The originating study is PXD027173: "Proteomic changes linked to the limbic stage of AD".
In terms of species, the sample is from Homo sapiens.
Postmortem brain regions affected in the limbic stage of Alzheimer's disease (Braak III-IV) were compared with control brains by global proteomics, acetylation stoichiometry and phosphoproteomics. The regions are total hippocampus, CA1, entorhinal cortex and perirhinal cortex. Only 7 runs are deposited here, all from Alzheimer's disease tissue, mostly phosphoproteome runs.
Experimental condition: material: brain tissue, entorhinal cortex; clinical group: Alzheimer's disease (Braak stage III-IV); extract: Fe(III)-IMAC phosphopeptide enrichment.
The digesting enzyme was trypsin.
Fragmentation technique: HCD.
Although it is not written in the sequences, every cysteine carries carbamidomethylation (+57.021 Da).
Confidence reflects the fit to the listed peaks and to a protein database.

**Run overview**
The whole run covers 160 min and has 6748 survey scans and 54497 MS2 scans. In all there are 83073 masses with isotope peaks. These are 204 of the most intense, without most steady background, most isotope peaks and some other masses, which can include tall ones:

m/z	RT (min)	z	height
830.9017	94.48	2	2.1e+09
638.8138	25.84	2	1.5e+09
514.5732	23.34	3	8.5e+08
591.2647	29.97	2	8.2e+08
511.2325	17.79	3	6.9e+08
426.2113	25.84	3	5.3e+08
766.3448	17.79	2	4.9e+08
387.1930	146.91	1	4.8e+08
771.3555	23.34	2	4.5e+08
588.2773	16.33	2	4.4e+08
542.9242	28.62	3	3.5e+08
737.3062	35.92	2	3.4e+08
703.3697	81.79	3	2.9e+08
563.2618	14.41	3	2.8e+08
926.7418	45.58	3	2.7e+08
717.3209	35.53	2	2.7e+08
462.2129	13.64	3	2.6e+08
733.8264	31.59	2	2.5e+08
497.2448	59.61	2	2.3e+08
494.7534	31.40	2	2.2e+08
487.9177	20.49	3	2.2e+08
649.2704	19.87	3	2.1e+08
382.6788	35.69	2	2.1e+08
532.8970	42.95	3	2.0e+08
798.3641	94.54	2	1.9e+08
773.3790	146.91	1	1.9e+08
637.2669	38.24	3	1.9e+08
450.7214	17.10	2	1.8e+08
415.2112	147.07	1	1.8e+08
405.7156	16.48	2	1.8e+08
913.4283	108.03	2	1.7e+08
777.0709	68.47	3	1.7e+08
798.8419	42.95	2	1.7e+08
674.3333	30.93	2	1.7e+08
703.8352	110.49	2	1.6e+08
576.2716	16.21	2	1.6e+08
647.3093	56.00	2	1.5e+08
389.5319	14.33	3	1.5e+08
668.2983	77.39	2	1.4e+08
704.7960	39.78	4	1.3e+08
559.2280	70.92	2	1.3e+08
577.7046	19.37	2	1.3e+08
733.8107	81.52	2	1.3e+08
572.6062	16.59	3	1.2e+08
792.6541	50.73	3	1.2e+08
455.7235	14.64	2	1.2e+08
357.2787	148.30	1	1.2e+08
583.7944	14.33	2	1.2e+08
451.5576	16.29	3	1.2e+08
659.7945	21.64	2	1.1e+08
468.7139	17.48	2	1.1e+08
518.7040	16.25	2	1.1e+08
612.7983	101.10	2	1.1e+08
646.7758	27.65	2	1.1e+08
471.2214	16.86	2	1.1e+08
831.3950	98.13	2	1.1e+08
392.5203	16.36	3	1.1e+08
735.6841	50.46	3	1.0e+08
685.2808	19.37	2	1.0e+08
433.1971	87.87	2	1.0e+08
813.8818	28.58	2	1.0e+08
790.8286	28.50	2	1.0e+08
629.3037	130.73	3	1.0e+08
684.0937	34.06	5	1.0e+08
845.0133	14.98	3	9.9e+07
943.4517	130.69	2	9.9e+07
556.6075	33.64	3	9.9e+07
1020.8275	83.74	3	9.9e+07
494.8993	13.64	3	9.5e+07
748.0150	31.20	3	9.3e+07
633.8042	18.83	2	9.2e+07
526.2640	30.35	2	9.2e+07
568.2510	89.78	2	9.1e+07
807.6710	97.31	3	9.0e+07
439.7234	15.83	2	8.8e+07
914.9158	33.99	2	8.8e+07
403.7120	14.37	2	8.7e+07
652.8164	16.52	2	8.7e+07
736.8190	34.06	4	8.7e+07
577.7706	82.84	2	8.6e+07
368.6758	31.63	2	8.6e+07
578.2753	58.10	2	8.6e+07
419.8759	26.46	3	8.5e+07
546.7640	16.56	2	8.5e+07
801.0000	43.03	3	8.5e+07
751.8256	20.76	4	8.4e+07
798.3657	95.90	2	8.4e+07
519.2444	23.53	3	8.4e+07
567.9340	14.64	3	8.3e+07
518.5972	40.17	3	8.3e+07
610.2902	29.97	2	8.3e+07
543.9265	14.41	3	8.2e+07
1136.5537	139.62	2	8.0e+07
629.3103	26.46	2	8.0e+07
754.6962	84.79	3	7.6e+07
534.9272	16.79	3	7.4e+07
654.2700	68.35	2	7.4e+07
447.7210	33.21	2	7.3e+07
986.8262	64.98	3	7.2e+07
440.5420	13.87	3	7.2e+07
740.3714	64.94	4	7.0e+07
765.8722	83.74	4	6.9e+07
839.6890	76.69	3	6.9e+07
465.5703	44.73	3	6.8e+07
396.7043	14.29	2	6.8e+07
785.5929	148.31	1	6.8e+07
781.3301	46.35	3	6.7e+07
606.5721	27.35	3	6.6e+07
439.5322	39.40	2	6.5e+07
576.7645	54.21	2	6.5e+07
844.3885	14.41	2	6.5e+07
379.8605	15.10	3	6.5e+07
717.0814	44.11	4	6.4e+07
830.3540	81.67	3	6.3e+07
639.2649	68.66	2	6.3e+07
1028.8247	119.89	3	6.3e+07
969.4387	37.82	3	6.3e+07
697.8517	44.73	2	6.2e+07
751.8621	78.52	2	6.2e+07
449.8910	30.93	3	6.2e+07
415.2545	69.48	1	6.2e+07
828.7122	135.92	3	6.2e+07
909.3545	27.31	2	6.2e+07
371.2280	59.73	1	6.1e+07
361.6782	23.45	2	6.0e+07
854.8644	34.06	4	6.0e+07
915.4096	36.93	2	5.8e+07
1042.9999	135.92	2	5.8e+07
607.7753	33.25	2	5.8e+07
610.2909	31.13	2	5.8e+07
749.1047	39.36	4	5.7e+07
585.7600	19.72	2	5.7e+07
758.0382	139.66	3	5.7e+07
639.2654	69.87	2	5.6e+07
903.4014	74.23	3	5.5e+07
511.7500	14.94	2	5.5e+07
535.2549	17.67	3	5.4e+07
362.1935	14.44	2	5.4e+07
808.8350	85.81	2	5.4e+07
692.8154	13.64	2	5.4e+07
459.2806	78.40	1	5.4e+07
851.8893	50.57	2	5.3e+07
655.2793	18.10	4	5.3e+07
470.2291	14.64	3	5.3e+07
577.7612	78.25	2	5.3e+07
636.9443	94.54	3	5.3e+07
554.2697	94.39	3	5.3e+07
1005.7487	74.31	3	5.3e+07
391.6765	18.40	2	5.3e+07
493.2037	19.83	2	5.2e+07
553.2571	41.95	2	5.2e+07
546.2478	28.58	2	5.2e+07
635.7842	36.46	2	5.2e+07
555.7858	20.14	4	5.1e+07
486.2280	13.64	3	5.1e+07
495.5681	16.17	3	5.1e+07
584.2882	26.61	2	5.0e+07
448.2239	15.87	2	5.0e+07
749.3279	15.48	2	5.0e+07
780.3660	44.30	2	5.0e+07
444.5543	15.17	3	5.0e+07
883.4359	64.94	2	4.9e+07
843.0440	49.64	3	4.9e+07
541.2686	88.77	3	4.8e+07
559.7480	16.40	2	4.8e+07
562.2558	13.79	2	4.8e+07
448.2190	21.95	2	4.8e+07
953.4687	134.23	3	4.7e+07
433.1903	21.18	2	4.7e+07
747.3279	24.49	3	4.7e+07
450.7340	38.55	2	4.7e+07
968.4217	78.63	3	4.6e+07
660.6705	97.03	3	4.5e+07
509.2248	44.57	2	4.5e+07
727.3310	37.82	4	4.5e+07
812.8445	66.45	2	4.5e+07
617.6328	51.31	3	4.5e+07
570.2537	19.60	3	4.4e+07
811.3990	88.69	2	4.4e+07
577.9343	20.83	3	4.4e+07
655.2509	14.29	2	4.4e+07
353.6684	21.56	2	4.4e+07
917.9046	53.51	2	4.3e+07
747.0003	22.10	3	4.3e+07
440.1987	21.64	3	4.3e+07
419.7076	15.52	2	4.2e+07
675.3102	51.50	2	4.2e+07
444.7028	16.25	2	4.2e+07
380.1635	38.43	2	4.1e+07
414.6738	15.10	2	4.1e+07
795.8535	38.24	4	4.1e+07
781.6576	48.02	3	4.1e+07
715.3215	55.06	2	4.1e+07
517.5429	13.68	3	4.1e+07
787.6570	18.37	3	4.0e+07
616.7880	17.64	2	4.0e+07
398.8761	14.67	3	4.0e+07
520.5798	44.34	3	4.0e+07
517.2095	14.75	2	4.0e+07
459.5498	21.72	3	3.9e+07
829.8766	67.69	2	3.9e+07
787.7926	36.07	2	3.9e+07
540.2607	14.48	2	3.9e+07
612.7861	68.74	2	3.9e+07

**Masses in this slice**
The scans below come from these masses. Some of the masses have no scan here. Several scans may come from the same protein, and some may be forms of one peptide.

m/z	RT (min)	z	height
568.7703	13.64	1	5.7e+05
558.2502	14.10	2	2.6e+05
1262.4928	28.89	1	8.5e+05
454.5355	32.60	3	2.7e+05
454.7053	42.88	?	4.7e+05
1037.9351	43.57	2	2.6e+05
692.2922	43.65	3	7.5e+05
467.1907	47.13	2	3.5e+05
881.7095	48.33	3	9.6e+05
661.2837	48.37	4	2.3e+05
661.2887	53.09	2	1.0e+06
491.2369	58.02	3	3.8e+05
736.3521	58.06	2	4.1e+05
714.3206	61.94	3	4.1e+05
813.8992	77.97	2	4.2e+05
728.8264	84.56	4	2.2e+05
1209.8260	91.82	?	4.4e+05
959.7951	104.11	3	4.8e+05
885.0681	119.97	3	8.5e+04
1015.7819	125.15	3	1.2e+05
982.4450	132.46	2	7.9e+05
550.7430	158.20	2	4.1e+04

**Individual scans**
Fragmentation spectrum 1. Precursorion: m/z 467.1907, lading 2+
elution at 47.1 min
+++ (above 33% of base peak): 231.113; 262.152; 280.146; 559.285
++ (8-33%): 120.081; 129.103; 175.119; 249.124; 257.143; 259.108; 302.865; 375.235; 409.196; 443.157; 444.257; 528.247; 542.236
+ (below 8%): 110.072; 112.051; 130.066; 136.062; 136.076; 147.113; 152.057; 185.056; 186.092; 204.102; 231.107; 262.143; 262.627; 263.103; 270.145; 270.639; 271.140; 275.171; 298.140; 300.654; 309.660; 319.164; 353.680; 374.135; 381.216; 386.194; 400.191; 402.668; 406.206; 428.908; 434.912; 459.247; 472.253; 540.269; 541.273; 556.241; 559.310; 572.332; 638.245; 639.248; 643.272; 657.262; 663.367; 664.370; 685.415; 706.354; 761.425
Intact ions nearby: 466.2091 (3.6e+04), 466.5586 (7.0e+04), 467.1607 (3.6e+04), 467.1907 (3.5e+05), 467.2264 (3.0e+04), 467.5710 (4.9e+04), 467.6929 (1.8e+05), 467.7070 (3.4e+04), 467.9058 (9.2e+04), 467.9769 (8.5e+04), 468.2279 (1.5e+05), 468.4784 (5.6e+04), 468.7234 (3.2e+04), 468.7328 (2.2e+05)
Possible peptides:
1. EFDS[Phospho]ISR, confident
Source protein: Beta-soluble NSF attachment protein (NAPB, Q9H115)
What each peak is:
y1 175.119
y2 262.152
y3 375.235
y4 542.236
y5 657.262
y6++ 402.668
y4-H3PO4 444.257
y5-H3PO4 559.285
y5-H2O 639.248
y5-H3PO4++ 280.146
y6-H3PO4 706.354
y6-H3PO4++ 353.680
b2-H2O 259.108
b3-H2O 374.135
a2 249.124
int FD 263.103
immonium F 120.081

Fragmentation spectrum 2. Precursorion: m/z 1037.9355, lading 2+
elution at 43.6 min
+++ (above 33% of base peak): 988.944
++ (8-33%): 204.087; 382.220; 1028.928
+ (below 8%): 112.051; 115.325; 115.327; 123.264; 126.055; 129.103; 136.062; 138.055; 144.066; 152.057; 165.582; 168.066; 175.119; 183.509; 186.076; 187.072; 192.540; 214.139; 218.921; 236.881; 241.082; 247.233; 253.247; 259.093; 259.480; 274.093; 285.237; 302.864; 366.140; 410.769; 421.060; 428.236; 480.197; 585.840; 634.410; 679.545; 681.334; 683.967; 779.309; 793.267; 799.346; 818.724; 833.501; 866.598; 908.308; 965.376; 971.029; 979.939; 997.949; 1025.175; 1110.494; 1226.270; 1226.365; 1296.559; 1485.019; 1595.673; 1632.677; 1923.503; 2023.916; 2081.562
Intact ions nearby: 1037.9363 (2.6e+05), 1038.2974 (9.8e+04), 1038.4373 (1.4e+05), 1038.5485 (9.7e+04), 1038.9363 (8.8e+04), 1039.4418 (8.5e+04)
Possible peptides:
1. GRVS[Phospho]PSDADSTVSEESSER, tentative
Source protein: UPF0606 protein KIAA1549 (KIAA1549, Q9HCM3), if the peptide is right
What each peak is:
y1 175.119
y10 1110.494
y12 1296.559
y15 1595.673
b4 480.197
b7 779.309
b9 965.376
b4-H3PO4 382.220
b7-H3PO4 681.334
precursor-H3PO4++ 988.944
precursor-H2O++ 1028.928
int DA 187.072
int EE-H2O 241.082
int EE 259.093

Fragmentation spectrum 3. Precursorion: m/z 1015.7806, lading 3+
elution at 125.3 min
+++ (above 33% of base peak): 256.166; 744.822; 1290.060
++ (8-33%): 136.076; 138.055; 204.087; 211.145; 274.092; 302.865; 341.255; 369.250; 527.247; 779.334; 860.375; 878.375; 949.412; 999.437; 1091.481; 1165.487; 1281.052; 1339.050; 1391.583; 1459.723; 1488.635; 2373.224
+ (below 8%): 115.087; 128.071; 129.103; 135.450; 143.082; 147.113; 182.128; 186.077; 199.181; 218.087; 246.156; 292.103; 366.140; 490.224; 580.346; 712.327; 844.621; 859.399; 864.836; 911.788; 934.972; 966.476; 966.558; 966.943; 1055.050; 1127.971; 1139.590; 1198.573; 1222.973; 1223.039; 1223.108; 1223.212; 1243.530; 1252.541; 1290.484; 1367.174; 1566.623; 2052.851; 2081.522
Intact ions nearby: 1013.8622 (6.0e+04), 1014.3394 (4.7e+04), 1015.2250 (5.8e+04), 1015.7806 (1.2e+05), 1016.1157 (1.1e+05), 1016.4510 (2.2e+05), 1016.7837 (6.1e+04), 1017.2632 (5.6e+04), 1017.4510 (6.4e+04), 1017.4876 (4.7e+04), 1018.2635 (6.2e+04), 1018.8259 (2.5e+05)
Possible peptides:
1. AALIPGGLSDGQFYS[Phospho]PPESEAGSEEAEEK, leaning
2. AALIPGGLS[Phospho]DGQFYSPPESEAGSEEAEEK, doubtful
Localization is not certain.
Source protein: STARD3 N-terminal-like protein (STARD3NL, O95772)
What each peak is (first sequence):
y1 147.113
y8 878.375
y9 949.412
y11 1165.487
y13 1391.583
y14 1488.635
y14++ 744.822
y25++ 1339.050
b2 143.082
b3 256.166
b4 369.250
b7 580.346
y1-H2O 129.103
y15-H3PO4++ 779.334
y21-H3PO4++ 1127.971
y25-H3PO4++ 1290.060
b15-H3PO4 1459.723
a2 115.087
a4 341.255
int IP 211.145
int PGGLSD 527.247
immonium Y 136.076

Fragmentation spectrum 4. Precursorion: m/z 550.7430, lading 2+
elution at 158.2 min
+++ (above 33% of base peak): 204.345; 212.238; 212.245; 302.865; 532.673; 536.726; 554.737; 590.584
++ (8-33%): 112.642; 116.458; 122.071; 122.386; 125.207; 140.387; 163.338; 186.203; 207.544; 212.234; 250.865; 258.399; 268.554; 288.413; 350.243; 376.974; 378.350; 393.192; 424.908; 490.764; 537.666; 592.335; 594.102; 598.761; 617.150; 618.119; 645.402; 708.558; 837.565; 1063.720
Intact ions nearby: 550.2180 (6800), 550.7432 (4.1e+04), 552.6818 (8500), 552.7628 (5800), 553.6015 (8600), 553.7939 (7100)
Possible peptides: no confident match

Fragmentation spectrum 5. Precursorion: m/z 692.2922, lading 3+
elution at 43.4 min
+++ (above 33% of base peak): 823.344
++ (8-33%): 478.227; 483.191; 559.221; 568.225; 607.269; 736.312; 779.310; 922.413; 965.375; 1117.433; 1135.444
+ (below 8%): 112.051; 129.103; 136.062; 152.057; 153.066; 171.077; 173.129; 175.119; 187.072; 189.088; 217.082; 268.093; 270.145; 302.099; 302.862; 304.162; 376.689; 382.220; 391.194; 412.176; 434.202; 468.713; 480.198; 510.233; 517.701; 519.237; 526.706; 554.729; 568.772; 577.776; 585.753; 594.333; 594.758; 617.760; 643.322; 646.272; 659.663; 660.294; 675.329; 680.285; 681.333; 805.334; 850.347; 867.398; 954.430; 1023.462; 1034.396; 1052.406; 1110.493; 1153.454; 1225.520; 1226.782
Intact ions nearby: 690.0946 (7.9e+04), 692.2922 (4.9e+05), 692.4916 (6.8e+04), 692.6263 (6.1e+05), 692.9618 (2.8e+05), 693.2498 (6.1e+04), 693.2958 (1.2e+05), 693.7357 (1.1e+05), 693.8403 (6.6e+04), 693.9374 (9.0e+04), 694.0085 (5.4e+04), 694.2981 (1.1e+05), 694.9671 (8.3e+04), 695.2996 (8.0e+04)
Possible peptides:
1. GRVS[Phospho]PSDADSTVSEESSER, confident
Source protein: UPF0606 protein KIAA1549 (KIAA1549, Q9HCM3)
What each peak is:
y1 175.119
y2 304.162
y3 391.194
y4 478.227
y5 607.269
y6 736.312
y7 823.344
y7++ 412.176
y8 922.413
y9 1023.462
y10 1110.493
y11 1225.520
b4 480.198
b7 779.310
b8 850.347
b9 965.375
b9++ 483.191
b10 1052.406
b10++ 526.706
b11 1153.454
y7-H2O 805.334
b4-H3PO4 382.220
b6-H2O 646.272
b7-H3PO4 681.333
b8-H3PO4++ 376.689
b9-H3PO4 867.398
b9-H3PO4++ 434.202
b10-H3PO4 954.430
b10-H2O 1034.396
b10-H2O++ 517.701
b11-H2O 1135.444
b11-H2O++ 568.225
b12-H3PO4++ 577.776
b12-H2O++ 617.760
int ST-H2O 171.077
int DA 187.072
int ST 189.088
int SE 217.082
int DAD 302.099

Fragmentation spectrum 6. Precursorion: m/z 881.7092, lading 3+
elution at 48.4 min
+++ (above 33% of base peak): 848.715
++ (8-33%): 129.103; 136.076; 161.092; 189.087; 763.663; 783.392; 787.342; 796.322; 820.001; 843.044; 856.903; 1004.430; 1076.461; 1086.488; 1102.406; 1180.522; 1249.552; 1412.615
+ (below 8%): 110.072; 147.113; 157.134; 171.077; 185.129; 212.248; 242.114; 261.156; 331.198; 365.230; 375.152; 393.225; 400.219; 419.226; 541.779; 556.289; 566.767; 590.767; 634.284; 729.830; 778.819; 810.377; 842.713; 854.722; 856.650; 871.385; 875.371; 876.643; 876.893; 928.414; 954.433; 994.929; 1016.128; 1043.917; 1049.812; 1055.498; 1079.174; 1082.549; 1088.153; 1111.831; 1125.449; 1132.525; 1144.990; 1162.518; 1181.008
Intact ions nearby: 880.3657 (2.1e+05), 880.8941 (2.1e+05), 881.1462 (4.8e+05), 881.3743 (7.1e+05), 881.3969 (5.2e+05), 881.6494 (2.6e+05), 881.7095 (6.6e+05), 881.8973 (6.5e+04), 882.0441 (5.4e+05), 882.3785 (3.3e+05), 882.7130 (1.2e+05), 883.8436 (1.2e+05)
Possible peptides:
1. AIAHYEQSADYYKGEESNS[Phospho]SANK via the M+1 peak, tentative
2. AIAHYEQSADYYKGEES[Phospho]NSSANK via the M+1 peak, tentative
Localization is not certain.
Source protein: Beta-soluble NSF attachment protein (NAPB, Q9H115) (or a close relative)
What each peak is (first sequence):
y1 147.113
y2 261.156
y4 419.226
y10 1102.406
y13++ 778.819
y18++ 1043.917
y19++ 1125.449
y20+++ 796.322
y21+++ 820.001
b2 185.129
b4 393.225
b5 556.289
b10 1086.488
b11 1249.552
b12 1412.615
b16++ 928.414
y1-H2O 129.103
y10-H3PO4 1004.430
y11-H3PO4 1132.525
y11-H3PO4++ 566.767
y13-H3PO4++ 729.830
y14-H3PO4++ 787.342
y18-H3PO4++ 994.929
y19-H3PO4++ 1076.461
y20-H3PO4++ 1144.990
b9-NH3 954.433
a2 157.134
a4 365.230
precursor-H3PO4+++ 848.715
precursor-H2O+++ 875.371
immonium H 110.072
immonium Y 136.076

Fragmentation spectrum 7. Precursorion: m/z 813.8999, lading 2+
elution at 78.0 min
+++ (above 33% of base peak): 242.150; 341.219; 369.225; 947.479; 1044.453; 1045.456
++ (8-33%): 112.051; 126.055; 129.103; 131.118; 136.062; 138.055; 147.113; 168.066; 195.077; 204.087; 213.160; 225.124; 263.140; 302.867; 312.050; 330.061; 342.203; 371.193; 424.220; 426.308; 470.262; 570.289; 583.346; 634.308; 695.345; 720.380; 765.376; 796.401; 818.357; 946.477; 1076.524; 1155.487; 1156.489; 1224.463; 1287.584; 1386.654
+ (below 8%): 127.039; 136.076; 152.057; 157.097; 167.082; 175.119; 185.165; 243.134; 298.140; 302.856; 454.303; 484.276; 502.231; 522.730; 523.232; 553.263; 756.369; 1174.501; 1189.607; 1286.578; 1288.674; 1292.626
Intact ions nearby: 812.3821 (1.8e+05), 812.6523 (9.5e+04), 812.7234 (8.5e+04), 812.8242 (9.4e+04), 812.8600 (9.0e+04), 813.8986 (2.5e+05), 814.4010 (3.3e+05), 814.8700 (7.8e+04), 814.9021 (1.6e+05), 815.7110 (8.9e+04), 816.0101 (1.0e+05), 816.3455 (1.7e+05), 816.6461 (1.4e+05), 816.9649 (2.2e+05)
Possible peptides: no confident match

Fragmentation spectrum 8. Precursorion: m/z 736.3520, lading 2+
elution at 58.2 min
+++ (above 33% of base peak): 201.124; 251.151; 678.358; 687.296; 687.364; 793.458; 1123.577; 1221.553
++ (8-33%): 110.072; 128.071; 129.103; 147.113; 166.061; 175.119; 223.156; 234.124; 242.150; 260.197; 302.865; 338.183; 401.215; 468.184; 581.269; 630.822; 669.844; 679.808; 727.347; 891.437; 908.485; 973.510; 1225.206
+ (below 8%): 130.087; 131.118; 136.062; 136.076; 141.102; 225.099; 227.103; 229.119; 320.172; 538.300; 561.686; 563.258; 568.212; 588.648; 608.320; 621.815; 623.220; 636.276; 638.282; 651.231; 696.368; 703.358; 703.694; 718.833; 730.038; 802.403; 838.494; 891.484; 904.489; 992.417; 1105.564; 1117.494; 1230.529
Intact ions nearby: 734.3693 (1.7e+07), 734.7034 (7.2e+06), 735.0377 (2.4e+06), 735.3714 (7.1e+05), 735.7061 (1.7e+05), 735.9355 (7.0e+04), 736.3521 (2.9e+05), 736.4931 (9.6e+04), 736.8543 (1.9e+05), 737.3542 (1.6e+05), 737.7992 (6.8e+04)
Possible peptides:
1. LHSQDPLLS[Phospho]PER, confident
Source protein: Protein shisa-6 (SHISA6, Q6ZSJ9)
What each peak is:
y1 175.119
y3 401.215
y4 568.212
y7 891.437
y10 1221.553
y11++ 679.808
b2 251.151
b3 338.183
b5 581.269
b8 904.489
y7-H3PO4 793.458
y8-H3PO4 908.485
y9-NH3 1117.494
y10-H3PO4 1123.577
y11-H3PO4++ 630.822
b3-H2O 320.172
b5-H2O 563.258
b9-H3PO4 973.510
a2 223.156
precursor-H3PO4++ 687.364
precursor-H2O++ 727.347
int HS 225.099
int PE 227.103
int HSQD 468.184
immonium H 110.072

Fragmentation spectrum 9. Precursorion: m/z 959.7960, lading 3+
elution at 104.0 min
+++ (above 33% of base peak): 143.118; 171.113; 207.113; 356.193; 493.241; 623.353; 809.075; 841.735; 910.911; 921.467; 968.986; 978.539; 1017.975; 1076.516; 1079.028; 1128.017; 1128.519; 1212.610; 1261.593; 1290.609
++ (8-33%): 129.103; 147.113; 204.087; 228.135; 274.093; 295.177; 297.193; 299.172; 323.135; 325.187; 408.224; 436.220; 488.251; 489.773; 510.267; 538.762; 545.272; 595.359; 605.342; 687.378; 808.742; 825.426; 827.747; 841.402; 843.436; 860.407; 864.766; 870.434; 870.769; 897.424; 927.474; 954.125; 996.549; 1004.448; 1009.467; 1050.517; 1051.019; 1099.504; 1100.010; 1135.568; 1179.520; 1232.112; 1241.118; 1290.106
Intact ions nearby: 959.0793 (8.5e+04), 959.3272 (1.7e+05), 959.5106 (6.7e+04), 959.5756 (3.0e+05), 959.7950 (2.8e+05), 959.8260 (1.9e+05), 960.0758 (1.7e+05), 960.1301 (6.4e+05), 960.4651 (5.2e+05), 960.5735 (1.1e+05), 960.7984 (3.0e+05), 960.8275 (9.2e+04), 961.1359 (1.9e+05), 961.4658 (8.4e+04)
Possible peptides:
1. GLQGPGLGYPTSSTEDLQPGHSSAS[Phospho]LIK, doubtful
2. GLQGPGLGYPTSSTEDLQPGHSS[Phospho]ASLIK, doubtful
3. GLQGPGLGYPTSSTEDLQPGHS[Phospho]SASLIK, doubtful
Localization is not certain.
Source protein: UPF0606 protein KIAA1549 (KIAA1549, Q9HCM3)
What each peak is (first sequence):
y1 147.113
y10 1076.516
y10++ 538.762
y19++ 1017.975
y20++ 1099.504
y21++ 1128.017
y24++ 1261.593
y25++ 1290.106
y25+++ 860.407
b2 171.113
b3 299.172
b4 356.193
b6 510.267
b7 623.353
b9 843.436
y1-H2O 129.103
y10-H3PO4 978.539
y10-H3PO4++ 489.773
y19-H3PO4++ 968.986
y19-NH3++ 1009.467
y20-H3PO4++ 1050.517
y21-H3PO4++ 1079.028
y22-H3PO4++ 1135.568
y24-H3PO4++ 1212.610
y25-H3PO4++ 1241.118
b5-NH3 436.220
b6-NH3 493.241
b7-H2O 605.342
b9-H2O 825.426
a2 143.118
a7 595.359
precursor-NH3+++ 954.125
int GLG 228.135
int GPGL 325.187
int PGLGY 488.251
y20-H3PO4++ iso1 1051.019
y20++ iso1 1100.010
y21++ iso1 1128.519
y25++ iso1 1290.609

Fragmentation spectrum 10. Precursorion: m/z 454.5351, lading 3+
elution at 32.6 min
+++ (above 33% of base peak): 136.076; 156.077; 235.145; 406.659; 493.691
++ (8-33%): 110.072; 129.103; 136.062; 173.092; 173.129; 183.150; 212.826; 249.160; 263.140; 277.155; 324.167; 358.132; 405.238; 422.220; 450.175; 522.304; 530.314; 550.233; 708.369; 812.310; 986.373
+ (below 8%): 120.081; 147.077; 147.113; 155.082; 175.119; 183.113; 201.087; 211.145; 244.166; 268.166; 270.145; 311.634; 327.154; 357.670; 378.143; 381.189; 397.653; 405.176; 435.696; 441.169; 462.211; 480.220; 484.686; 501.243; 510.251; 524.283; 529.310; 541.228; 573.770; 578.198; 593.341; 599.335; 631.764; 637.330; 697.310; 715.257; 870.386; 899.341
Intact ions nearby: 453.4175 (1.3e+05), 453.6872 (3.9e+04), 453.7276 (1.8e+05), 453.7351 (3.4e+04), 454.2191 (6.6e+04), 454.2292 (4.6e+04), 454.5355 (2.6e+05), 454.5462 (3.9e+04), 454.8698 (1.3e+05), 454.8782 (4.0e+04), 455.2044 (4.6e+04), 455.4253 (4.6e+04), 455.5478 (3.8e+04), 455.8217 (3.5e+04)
Possible peptides:
1. VYISSPHSS[Phospho]PAH, leaning
2. VYISSPHS[Phospho]SPAH, doubtful
Localization is not certain.
Source protein: WD repeat-containing protein 11 (WDR11, Q9BZH6)
What each peak is (first sequence):
y1 156.077
y3 324.167
y5 578.198
y6 715.257
y6++ 358.132
y7 812.310
y7++ 406.659
y8 899.341
y8++ 450.175
y9 986.373
y9++ 493.691
y10++ 550.233
y11++ 631.764
b2 263.140
y5-H3PO4 480.220
y7-H3PO4++ 357.670
y7-H2O++ 397.653
y8-H2O++ 441.169
y9-H2O++ 484.686
y10-H3PO4++ 501.243
y10-H2O++ 541.228
a2 235.145
int YI-CO 249.160
int YI 277.155
immonium H 110.072
immonium Y 136.076

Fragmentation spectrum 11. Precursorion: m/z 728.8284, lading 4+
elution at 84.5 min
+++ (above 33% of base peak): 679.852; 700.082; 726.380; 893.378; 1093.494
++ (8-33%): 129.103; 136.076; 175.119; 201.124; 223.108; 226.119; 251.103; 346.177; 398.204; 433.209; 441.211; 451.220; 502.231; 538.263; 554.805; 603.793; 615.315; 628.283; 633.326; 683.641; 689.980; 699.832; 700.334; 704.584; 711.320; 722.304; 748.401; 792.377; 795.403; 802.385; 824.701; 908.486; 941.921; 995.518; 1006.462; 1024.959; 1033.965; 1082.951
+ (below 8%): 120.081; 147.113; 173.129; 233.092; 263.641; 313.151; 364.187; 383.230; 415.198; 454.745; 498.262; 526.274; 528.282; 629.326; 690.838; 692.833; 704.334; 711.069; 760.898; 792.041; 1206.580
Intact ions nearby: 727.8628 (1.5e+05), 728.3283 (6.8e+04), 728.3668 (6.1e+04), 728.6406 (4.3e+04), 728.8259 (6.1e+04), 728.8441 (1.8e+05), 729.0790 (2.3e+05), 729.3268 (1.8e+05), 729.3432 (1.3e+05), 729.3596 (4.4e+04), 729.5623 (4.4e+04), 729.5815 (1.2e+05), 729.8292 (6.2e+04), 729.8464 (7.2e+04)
Possible peptides:
1. APQSGPPLPSS[Phospho]GN[Deamidated]EQHSSASIFEHVDR, tentative
2. APQSGPPLPSS[Phospho]GNEQ[Deamidated]HSSASIFEHVDR, doubtful
Source protein: UPF0606 protein KIAA1549 (KIAA1549, Q9HCM3), if the peptide is right
What each peak is (first sequence):
y1 175.119
y4 526.274
y4++ 263.641
y6 802.385
y12++ 692.833
y19++ 1082.951
y19+++ 722.304
y22+++ 824.701
y26++++ 711.069
b5 441.211
b6 538.263
b8 748.401
y17-H3PO4++ 941.921
y19-H3PO4++ 1033.965
precursor-H3PO4++++ 704.334
immonium F 120.081
precursor-H3PO4++++ iso1 704.584
y26++++ iso1 711.320

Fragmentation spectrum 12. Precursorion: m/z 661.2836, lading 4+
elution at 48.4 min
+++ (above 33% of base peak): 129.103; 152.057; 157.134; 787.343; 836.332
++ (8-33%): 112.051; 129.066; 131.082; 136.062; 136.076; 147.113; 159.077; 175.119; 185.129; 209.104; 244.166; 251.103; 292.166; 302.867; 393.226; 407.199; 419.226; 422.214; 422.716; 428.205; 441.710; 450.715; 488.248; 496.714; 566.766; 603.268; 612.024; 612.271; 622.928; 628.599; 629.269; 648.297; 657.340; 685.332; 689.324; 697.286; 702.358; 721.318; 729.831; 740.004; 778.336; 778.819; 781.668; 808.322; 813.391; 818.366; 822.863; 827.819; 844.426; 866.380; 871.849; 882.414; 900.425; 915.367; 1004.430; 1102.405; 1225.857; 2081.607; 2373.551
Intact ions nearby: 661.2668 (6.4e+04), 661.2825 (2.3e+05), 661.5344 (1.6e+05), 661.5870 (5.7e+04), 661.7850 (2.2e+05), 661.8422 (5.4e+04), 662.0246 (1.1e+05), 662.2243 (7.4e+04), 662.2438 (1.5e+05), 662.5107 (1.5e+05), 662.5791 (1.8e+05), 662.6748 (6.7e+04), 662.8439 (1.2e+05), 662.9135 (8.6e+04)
Possible peptides:
1. AIAHYEQSADYYKGEESNS[Phospho]SANK, tentative
2. AIAHYEQSADYYKGEES[Phospho]NSSANK, tentative
Localization is not certain.
Source protein: Beta-soluble NSF attachment protein (NAPB, Q9H115) (or a close relative)
What each peak is (first sequence):
y1 147.113
y2++ 131.082
y4 419.226
y10 1102.405
y12++ 697.286
y13++ 778.819
y14++ 836.332
y15++ 871.849
y16++ 915.367
b2 185.129
b4 393.226
b6 685.332
b7 813.391
b7++ 407.199
b8 900.425
b8++ 450.715
y1-H2O 129.103
y5-H3PO4 488.248
y7-H3PO4 689.324
y8-H3PO4 818.366
y10-H3PO4 1004.430
y11-H3PO4++ 566.766
y13-H3PO4++ 729.831
y14-H3PO4++ 787.343
y14-NH3++ 827.819
y15-H3PO4++ 822.863
y16-H3PO4++ 866.380
b8-H2O 882.414
b8-H2O++ 441.710
a2 157.134
a6 657.340
int SA 159.077
int AH 209.104
int YK 292.166
immonium Y 136.076

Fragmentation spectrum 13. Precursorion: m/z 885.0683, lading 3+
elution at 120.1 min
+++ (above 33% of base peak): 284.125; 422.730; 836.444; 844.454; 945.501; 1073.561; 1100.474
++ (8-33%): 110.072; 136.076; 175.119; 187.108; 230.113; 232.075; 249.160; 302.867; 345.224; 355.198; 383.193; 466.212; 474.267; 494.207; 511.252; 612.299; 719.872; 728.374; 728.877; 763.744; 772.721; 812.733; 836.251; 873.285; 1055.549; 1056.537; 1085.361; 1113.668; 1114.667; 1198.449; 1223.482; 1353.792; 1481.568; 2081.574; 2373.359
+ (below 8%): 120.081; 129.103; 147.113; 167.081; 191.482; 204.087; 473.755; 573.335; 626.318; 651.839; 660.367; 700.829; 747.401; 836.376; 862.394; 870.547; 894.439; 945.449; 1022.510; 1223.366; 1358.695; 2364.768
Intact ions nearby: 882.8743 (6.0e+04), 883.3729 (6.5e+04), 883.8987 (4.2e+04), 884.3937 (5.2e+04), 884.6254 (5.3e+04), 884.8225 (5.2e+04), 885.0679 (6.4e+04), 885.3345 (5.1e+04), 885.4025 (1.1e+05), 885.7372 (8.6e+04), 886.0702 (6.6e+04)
Possible peptides:
1. YIGCPS[Phospho]DPDLPADVQTPSSVELGR, confident
Source protein: UPF0606 protein KIAA1549 (KIAA1549, Q9HCM3)
What each peak is:
y1 175.119
y3 345.224
y4 474.267
y5 573.335
y6 660.367
y7 747.401
y8 844.454
y8++ 422.730
y9 945.501
y10 1073.561
y13 1358.695
y14++ 728.374
b4 494.207
b7 873.285
b9 1085.361
b10 1198.449
b13 1481.568
y10-H2O 1055.549
y10-NH3 1056.537
b10-H3PO4 1100.474
a2 249.160
a4 466.212
int SV 187.108
int QT 230.113
int PAD 284.125
int PADV 383.193
int PADVQ 511.252
int PADVQT 612.299
immonium Y 136.076
y14++ iso1 728.877

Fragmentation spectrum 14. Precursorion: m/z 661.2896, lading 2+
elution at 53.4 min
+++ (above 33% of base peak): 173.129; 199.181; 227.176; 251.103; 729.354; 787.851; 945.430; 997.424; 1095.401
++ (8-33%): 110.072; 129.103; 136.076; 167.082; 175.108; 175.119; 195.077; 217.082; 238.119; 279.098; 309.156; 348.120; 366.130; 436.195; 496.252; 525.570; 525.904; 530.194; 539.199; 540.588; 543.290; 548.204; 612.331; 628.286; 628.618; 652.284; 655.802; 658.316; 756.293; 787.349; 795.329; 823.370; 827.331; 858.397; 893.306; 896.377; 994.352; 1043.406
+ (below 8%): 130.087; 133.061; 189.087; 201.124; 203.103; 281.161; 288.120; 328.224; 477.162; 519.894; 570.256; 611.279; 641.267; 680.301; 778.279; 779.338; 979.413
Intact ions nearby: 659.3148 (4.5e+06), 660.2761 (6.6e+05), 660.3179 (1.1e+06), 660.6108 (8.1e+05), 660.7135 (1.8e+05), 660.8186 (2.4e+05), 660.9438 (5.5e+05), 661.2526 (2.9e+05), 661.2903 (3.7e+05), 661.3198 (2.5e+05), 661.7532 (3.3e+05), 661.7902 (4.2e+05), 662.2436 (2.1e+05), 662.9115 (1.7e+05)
Possible peptides:
1. LITTDS[Phospho]DGTYR, confident
Source protein: UPF0606 protein KIAA1549 (KIAA1549, Q9HCM3)
What each peak is:
y1 175.119
y4 496.252
y5 611.279
y6 778.279
y7 893.306
y8 994.352
y9 1095.401
y9++ 548.204
b2 227.176
b3 328.224
y6-H3PO4 680.301
y7-H3PO4 795.329
y8-H3PO4 896.377
y9-H3PO4 997.424
y9-H2O++ 539.199
a2 199.181
precursor-H2O++ 652.284
immonium Y 136.076

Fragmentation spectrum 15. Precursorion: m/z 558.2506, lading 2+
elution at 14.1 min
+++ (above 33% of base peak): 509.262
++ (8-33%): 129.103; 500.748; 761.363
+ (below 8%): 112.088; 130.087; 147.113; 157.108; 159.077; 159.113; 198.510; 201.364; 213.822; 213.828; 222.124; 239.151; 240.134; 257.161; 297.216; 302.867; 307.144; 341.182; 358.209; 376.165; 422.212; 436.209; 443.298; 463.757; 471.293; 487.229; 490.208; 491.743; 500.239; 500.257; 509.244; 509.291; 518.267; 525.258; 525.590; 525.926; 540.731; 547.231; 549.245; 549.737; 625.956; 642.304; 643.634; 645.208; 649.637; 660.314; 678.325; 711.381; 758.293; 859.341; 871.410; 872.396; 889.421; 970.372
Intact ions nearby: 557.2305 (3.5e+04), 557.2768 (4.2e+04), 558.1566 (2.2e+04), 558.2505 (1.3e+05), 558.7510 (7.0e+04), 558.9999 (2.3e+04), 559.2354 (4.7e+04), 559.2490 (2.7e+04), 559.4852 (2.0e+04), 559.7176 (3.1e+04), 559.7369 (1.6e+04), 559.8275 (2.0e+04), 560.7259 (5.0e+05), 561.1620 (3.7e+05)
Possible peptides:
1. KQTIGNS[Phospho]CK, confident
Source protein: Eukaryotic translation initiation factor 5 (EIF5, P55010)
What each peak is:
y1 147.113
y2 307.144
y5 645.208
y6 758.293
y7 859.341
b2 257.161
b3 358.209
b4 471.293
y1-H2O 129.103
y1-NH3 130.087
y3-H3PO4 376.165
y4-H3PO4 490.208
y5-H3PO4 547.231
y6-H3PO4 660.314
y7-H3PO4 761.363
y8-H3PO4 889.421
y8-NH3 970.372
b2-H2O 239.151
b2-NH3 240.134
b3-NH3 341.182
b7-H3PO4 711.381
b8-H3PO4 871.410
b8-H3PO4++ 436.209
a4 443.298
precursor-H3PO4++ 509.262
precursor-H2O++ 549.245
precursor-NH3++ 549.737

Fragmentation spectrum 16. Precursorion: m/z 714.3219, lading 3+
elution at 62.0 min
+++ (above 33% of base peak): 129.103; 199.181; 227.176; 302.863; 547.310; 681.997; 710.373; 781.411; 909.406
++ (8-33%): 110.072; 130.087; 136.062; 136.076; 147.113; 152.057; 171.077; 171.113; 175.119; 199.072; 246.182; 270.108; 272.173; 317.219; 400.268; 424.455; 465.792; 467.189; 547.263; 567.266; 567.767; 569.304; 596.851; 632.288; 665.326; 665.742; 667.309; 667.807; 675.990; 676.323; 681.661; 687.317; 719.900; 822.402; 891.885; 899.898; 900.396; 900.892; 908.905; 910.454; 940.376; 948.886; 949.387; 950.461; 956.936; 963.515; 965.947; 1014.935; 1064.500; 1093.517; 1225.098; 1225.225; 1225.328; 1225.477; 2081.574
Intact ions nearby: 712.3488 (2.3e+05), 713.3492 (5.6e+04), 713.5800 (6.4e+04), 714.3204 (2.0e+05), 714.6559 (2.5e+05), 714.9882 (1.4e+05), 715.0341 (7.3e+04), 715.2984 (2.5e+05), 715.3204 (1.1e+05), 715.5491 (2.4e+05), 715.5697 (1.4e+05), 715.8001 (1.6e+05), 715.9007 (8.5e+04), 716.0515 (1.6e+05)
Possible peptides:
1. LLEAHEEQNS[Phospho]EAYTEAVK, confident
Source protein: Beta-soluble NSF attachment protein (NAPB, Q9H115)
What each peak is:
y1 147.113
y2 246.182
y3 317.219
y5 547.310
y6 710.373
y7 781.411
y8 910.454
b2 227.176
b7 822.402
b8 950.461
b9 1064.500
y1-H2O 129.103
y1-NH3 130.087
y10-H3PO4 1093.517
y10-H3PO4++ 547.263
y16-H3PO4++ 908.905
y16-H2O++ 948.886
y16-NH3++ 949.387
b10-H3PO4++ 567.266
b12-H3PO4++ 667.309
a2 199.181
precursor-H3PO4+++ 681.661
int AV 171.113
int EAHE 467.189
immonium H 110.072
immonium Y 136.076
b12-H3PO4++ iso1 667.807
y16-H3PO4++ iso1 909.406

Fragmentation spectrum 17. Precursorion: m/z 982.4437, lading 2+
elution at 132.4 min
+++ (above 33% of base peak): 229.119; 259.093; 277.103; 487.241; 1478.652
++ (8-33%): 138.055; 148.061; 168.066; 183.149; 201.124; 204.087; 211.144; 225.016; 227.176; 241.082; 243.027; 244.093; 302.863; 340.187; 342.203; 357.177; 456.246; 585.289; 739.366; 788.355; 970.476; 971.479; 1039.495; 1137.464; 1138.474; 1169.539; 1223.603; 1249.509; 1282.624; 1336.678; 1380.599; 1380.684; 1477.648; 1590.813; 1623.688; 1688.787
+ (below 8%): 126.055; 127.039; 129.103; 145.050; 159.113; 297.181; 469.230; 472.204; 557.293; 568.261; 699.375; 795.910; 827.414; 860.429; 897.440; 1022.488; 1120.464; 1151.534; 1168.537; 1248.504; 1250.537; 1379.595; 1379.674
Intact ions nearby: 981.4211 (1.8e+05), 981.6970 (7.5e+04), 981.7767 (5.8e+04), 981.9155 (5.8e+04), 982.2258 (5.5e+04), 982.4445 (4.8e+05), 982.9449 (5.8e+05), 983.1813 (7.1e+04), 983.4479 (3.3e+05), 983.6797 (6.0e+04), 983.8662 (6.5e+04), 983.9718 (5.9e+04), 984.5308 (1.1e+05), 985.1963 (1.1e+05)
Possible peptides:
1. DLLNELES[Phospho]PKEEPIEE, confident
Source protein: WD repeat-containing protein 11 (WDR11, Q9BZH6)
What each peak is:
y1 148.061
y2 277.103
y4 487.241
y8 970.476
y9 1137.464
y11 1379.595
b2 229.119
b3 342.203
b4 456.246
b5 585.289
b7 827.414
b12 1477.648
y2-H2O 259.093
y4-H2O 469.230
y9-H3PO4 1039.495
y10-H3PO4 1168.537
y10-H2O 1248.504
b5-NH3 568.261
b12-H3PO4 1379.674
a2 201.124
a5 557.293
int PI-CO 183.149
int PI 211.144
int LL 227.176
int NE 244.093
int EPI 340.187
int LNE 357.177
y8 iso1 971.479
y9 iso1 1138.474
y10-H2O iso1 1249.509
y11 iso1 1380.599

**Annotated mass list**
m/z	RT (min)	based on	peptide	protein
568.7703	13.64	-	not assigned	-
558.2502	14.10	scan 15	KQTIGNS[Phospho]CK	EIF5
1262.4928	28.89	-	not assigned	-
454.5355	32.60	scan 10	VYISSPHSS[Phospho]PAH (site uncertain)	WDR11
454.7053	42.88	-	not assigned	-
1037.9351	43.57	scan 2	GRVS[Phospho]PSDADSTVSEESSER (uncertain)	KIAA1549, if the peptide is right
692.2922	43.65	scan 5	GRVS[Phospho]PSDADSTVSEESSER	KIAA1549
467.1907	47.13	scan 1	EFDS[Phospho]ISR	NAPB
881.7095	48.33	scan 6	AIAHYEQSADYYKGEESNS[Phospho]SANK via the M+1 peak (site uncertain)	NAPB (or a close relative)
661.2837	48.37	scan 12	AIAHYEQSADYYKGEESNS[Phospho]SANK (site uncertain)	NAPB (or a close relative)
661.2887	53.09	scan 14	LITTDS[Phospho]DGTYR	KIAA1549
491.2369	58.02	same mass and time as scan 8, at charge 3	LHSQDPLLS[Phospho]PER	SHISA6
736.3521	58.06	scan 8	LHSQDPLLS[Phospho]PER	SHISA6
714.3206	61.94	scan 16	LLEAHEEQNS[Phospho]EAYTEAVK	NAPB
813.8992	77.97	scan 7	not assigned	-
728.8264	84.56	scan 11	APQSGPPLPSS[Phospho]GN[Deamidated]EQHSSASIFEHVDR (uncertain)	KIAA1549, if the peptide is right
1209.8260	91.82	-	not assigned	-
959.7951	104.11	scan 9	GLQGPGLGYPTSSTEDLQPGHSSAS[Phospho]LIK (site uncertain)	KIAA1549
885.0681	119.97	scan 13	YIGCPS[Phospho]DPDLPADVQTPSSVELGR	KIAA1549
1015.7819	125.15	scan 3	AALIPGGLSDGQFYS[Phospho]PPESEAGSEEAEEK (site uncertain)	STARD3NL
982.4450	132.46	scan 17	DLLNELES[Phospho]PKEEPIEE	WDR11
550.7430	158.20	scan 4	not assigned	-

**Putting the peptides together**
- Scans 1, 6, 12 and 16: 3 peptides of Beta-soluble NSF attachment protein (NAPB, Q9H115). These scans cover residues 141-163 and 247-271 of its 298 residues. 1 of the peptides could also come from a close relative.
- Scans 5, 9, 13 and 14: 4 peptides of UPF0606 protein KIAA1549 (KIAA1549, Q9HCM3). These scans cover residues 1409-1427, 1619-1629, 1639-1662 and 1902-1929 of its 1950 residues. Scans 2 and 11 may belong here too.
- Scans 10 and 17: 2 peptides of WD repeat-containing protein 11 (WDR11, Q9BZH6). These scans cover residues 201-212 and 1209-1224 of its 1224 residues.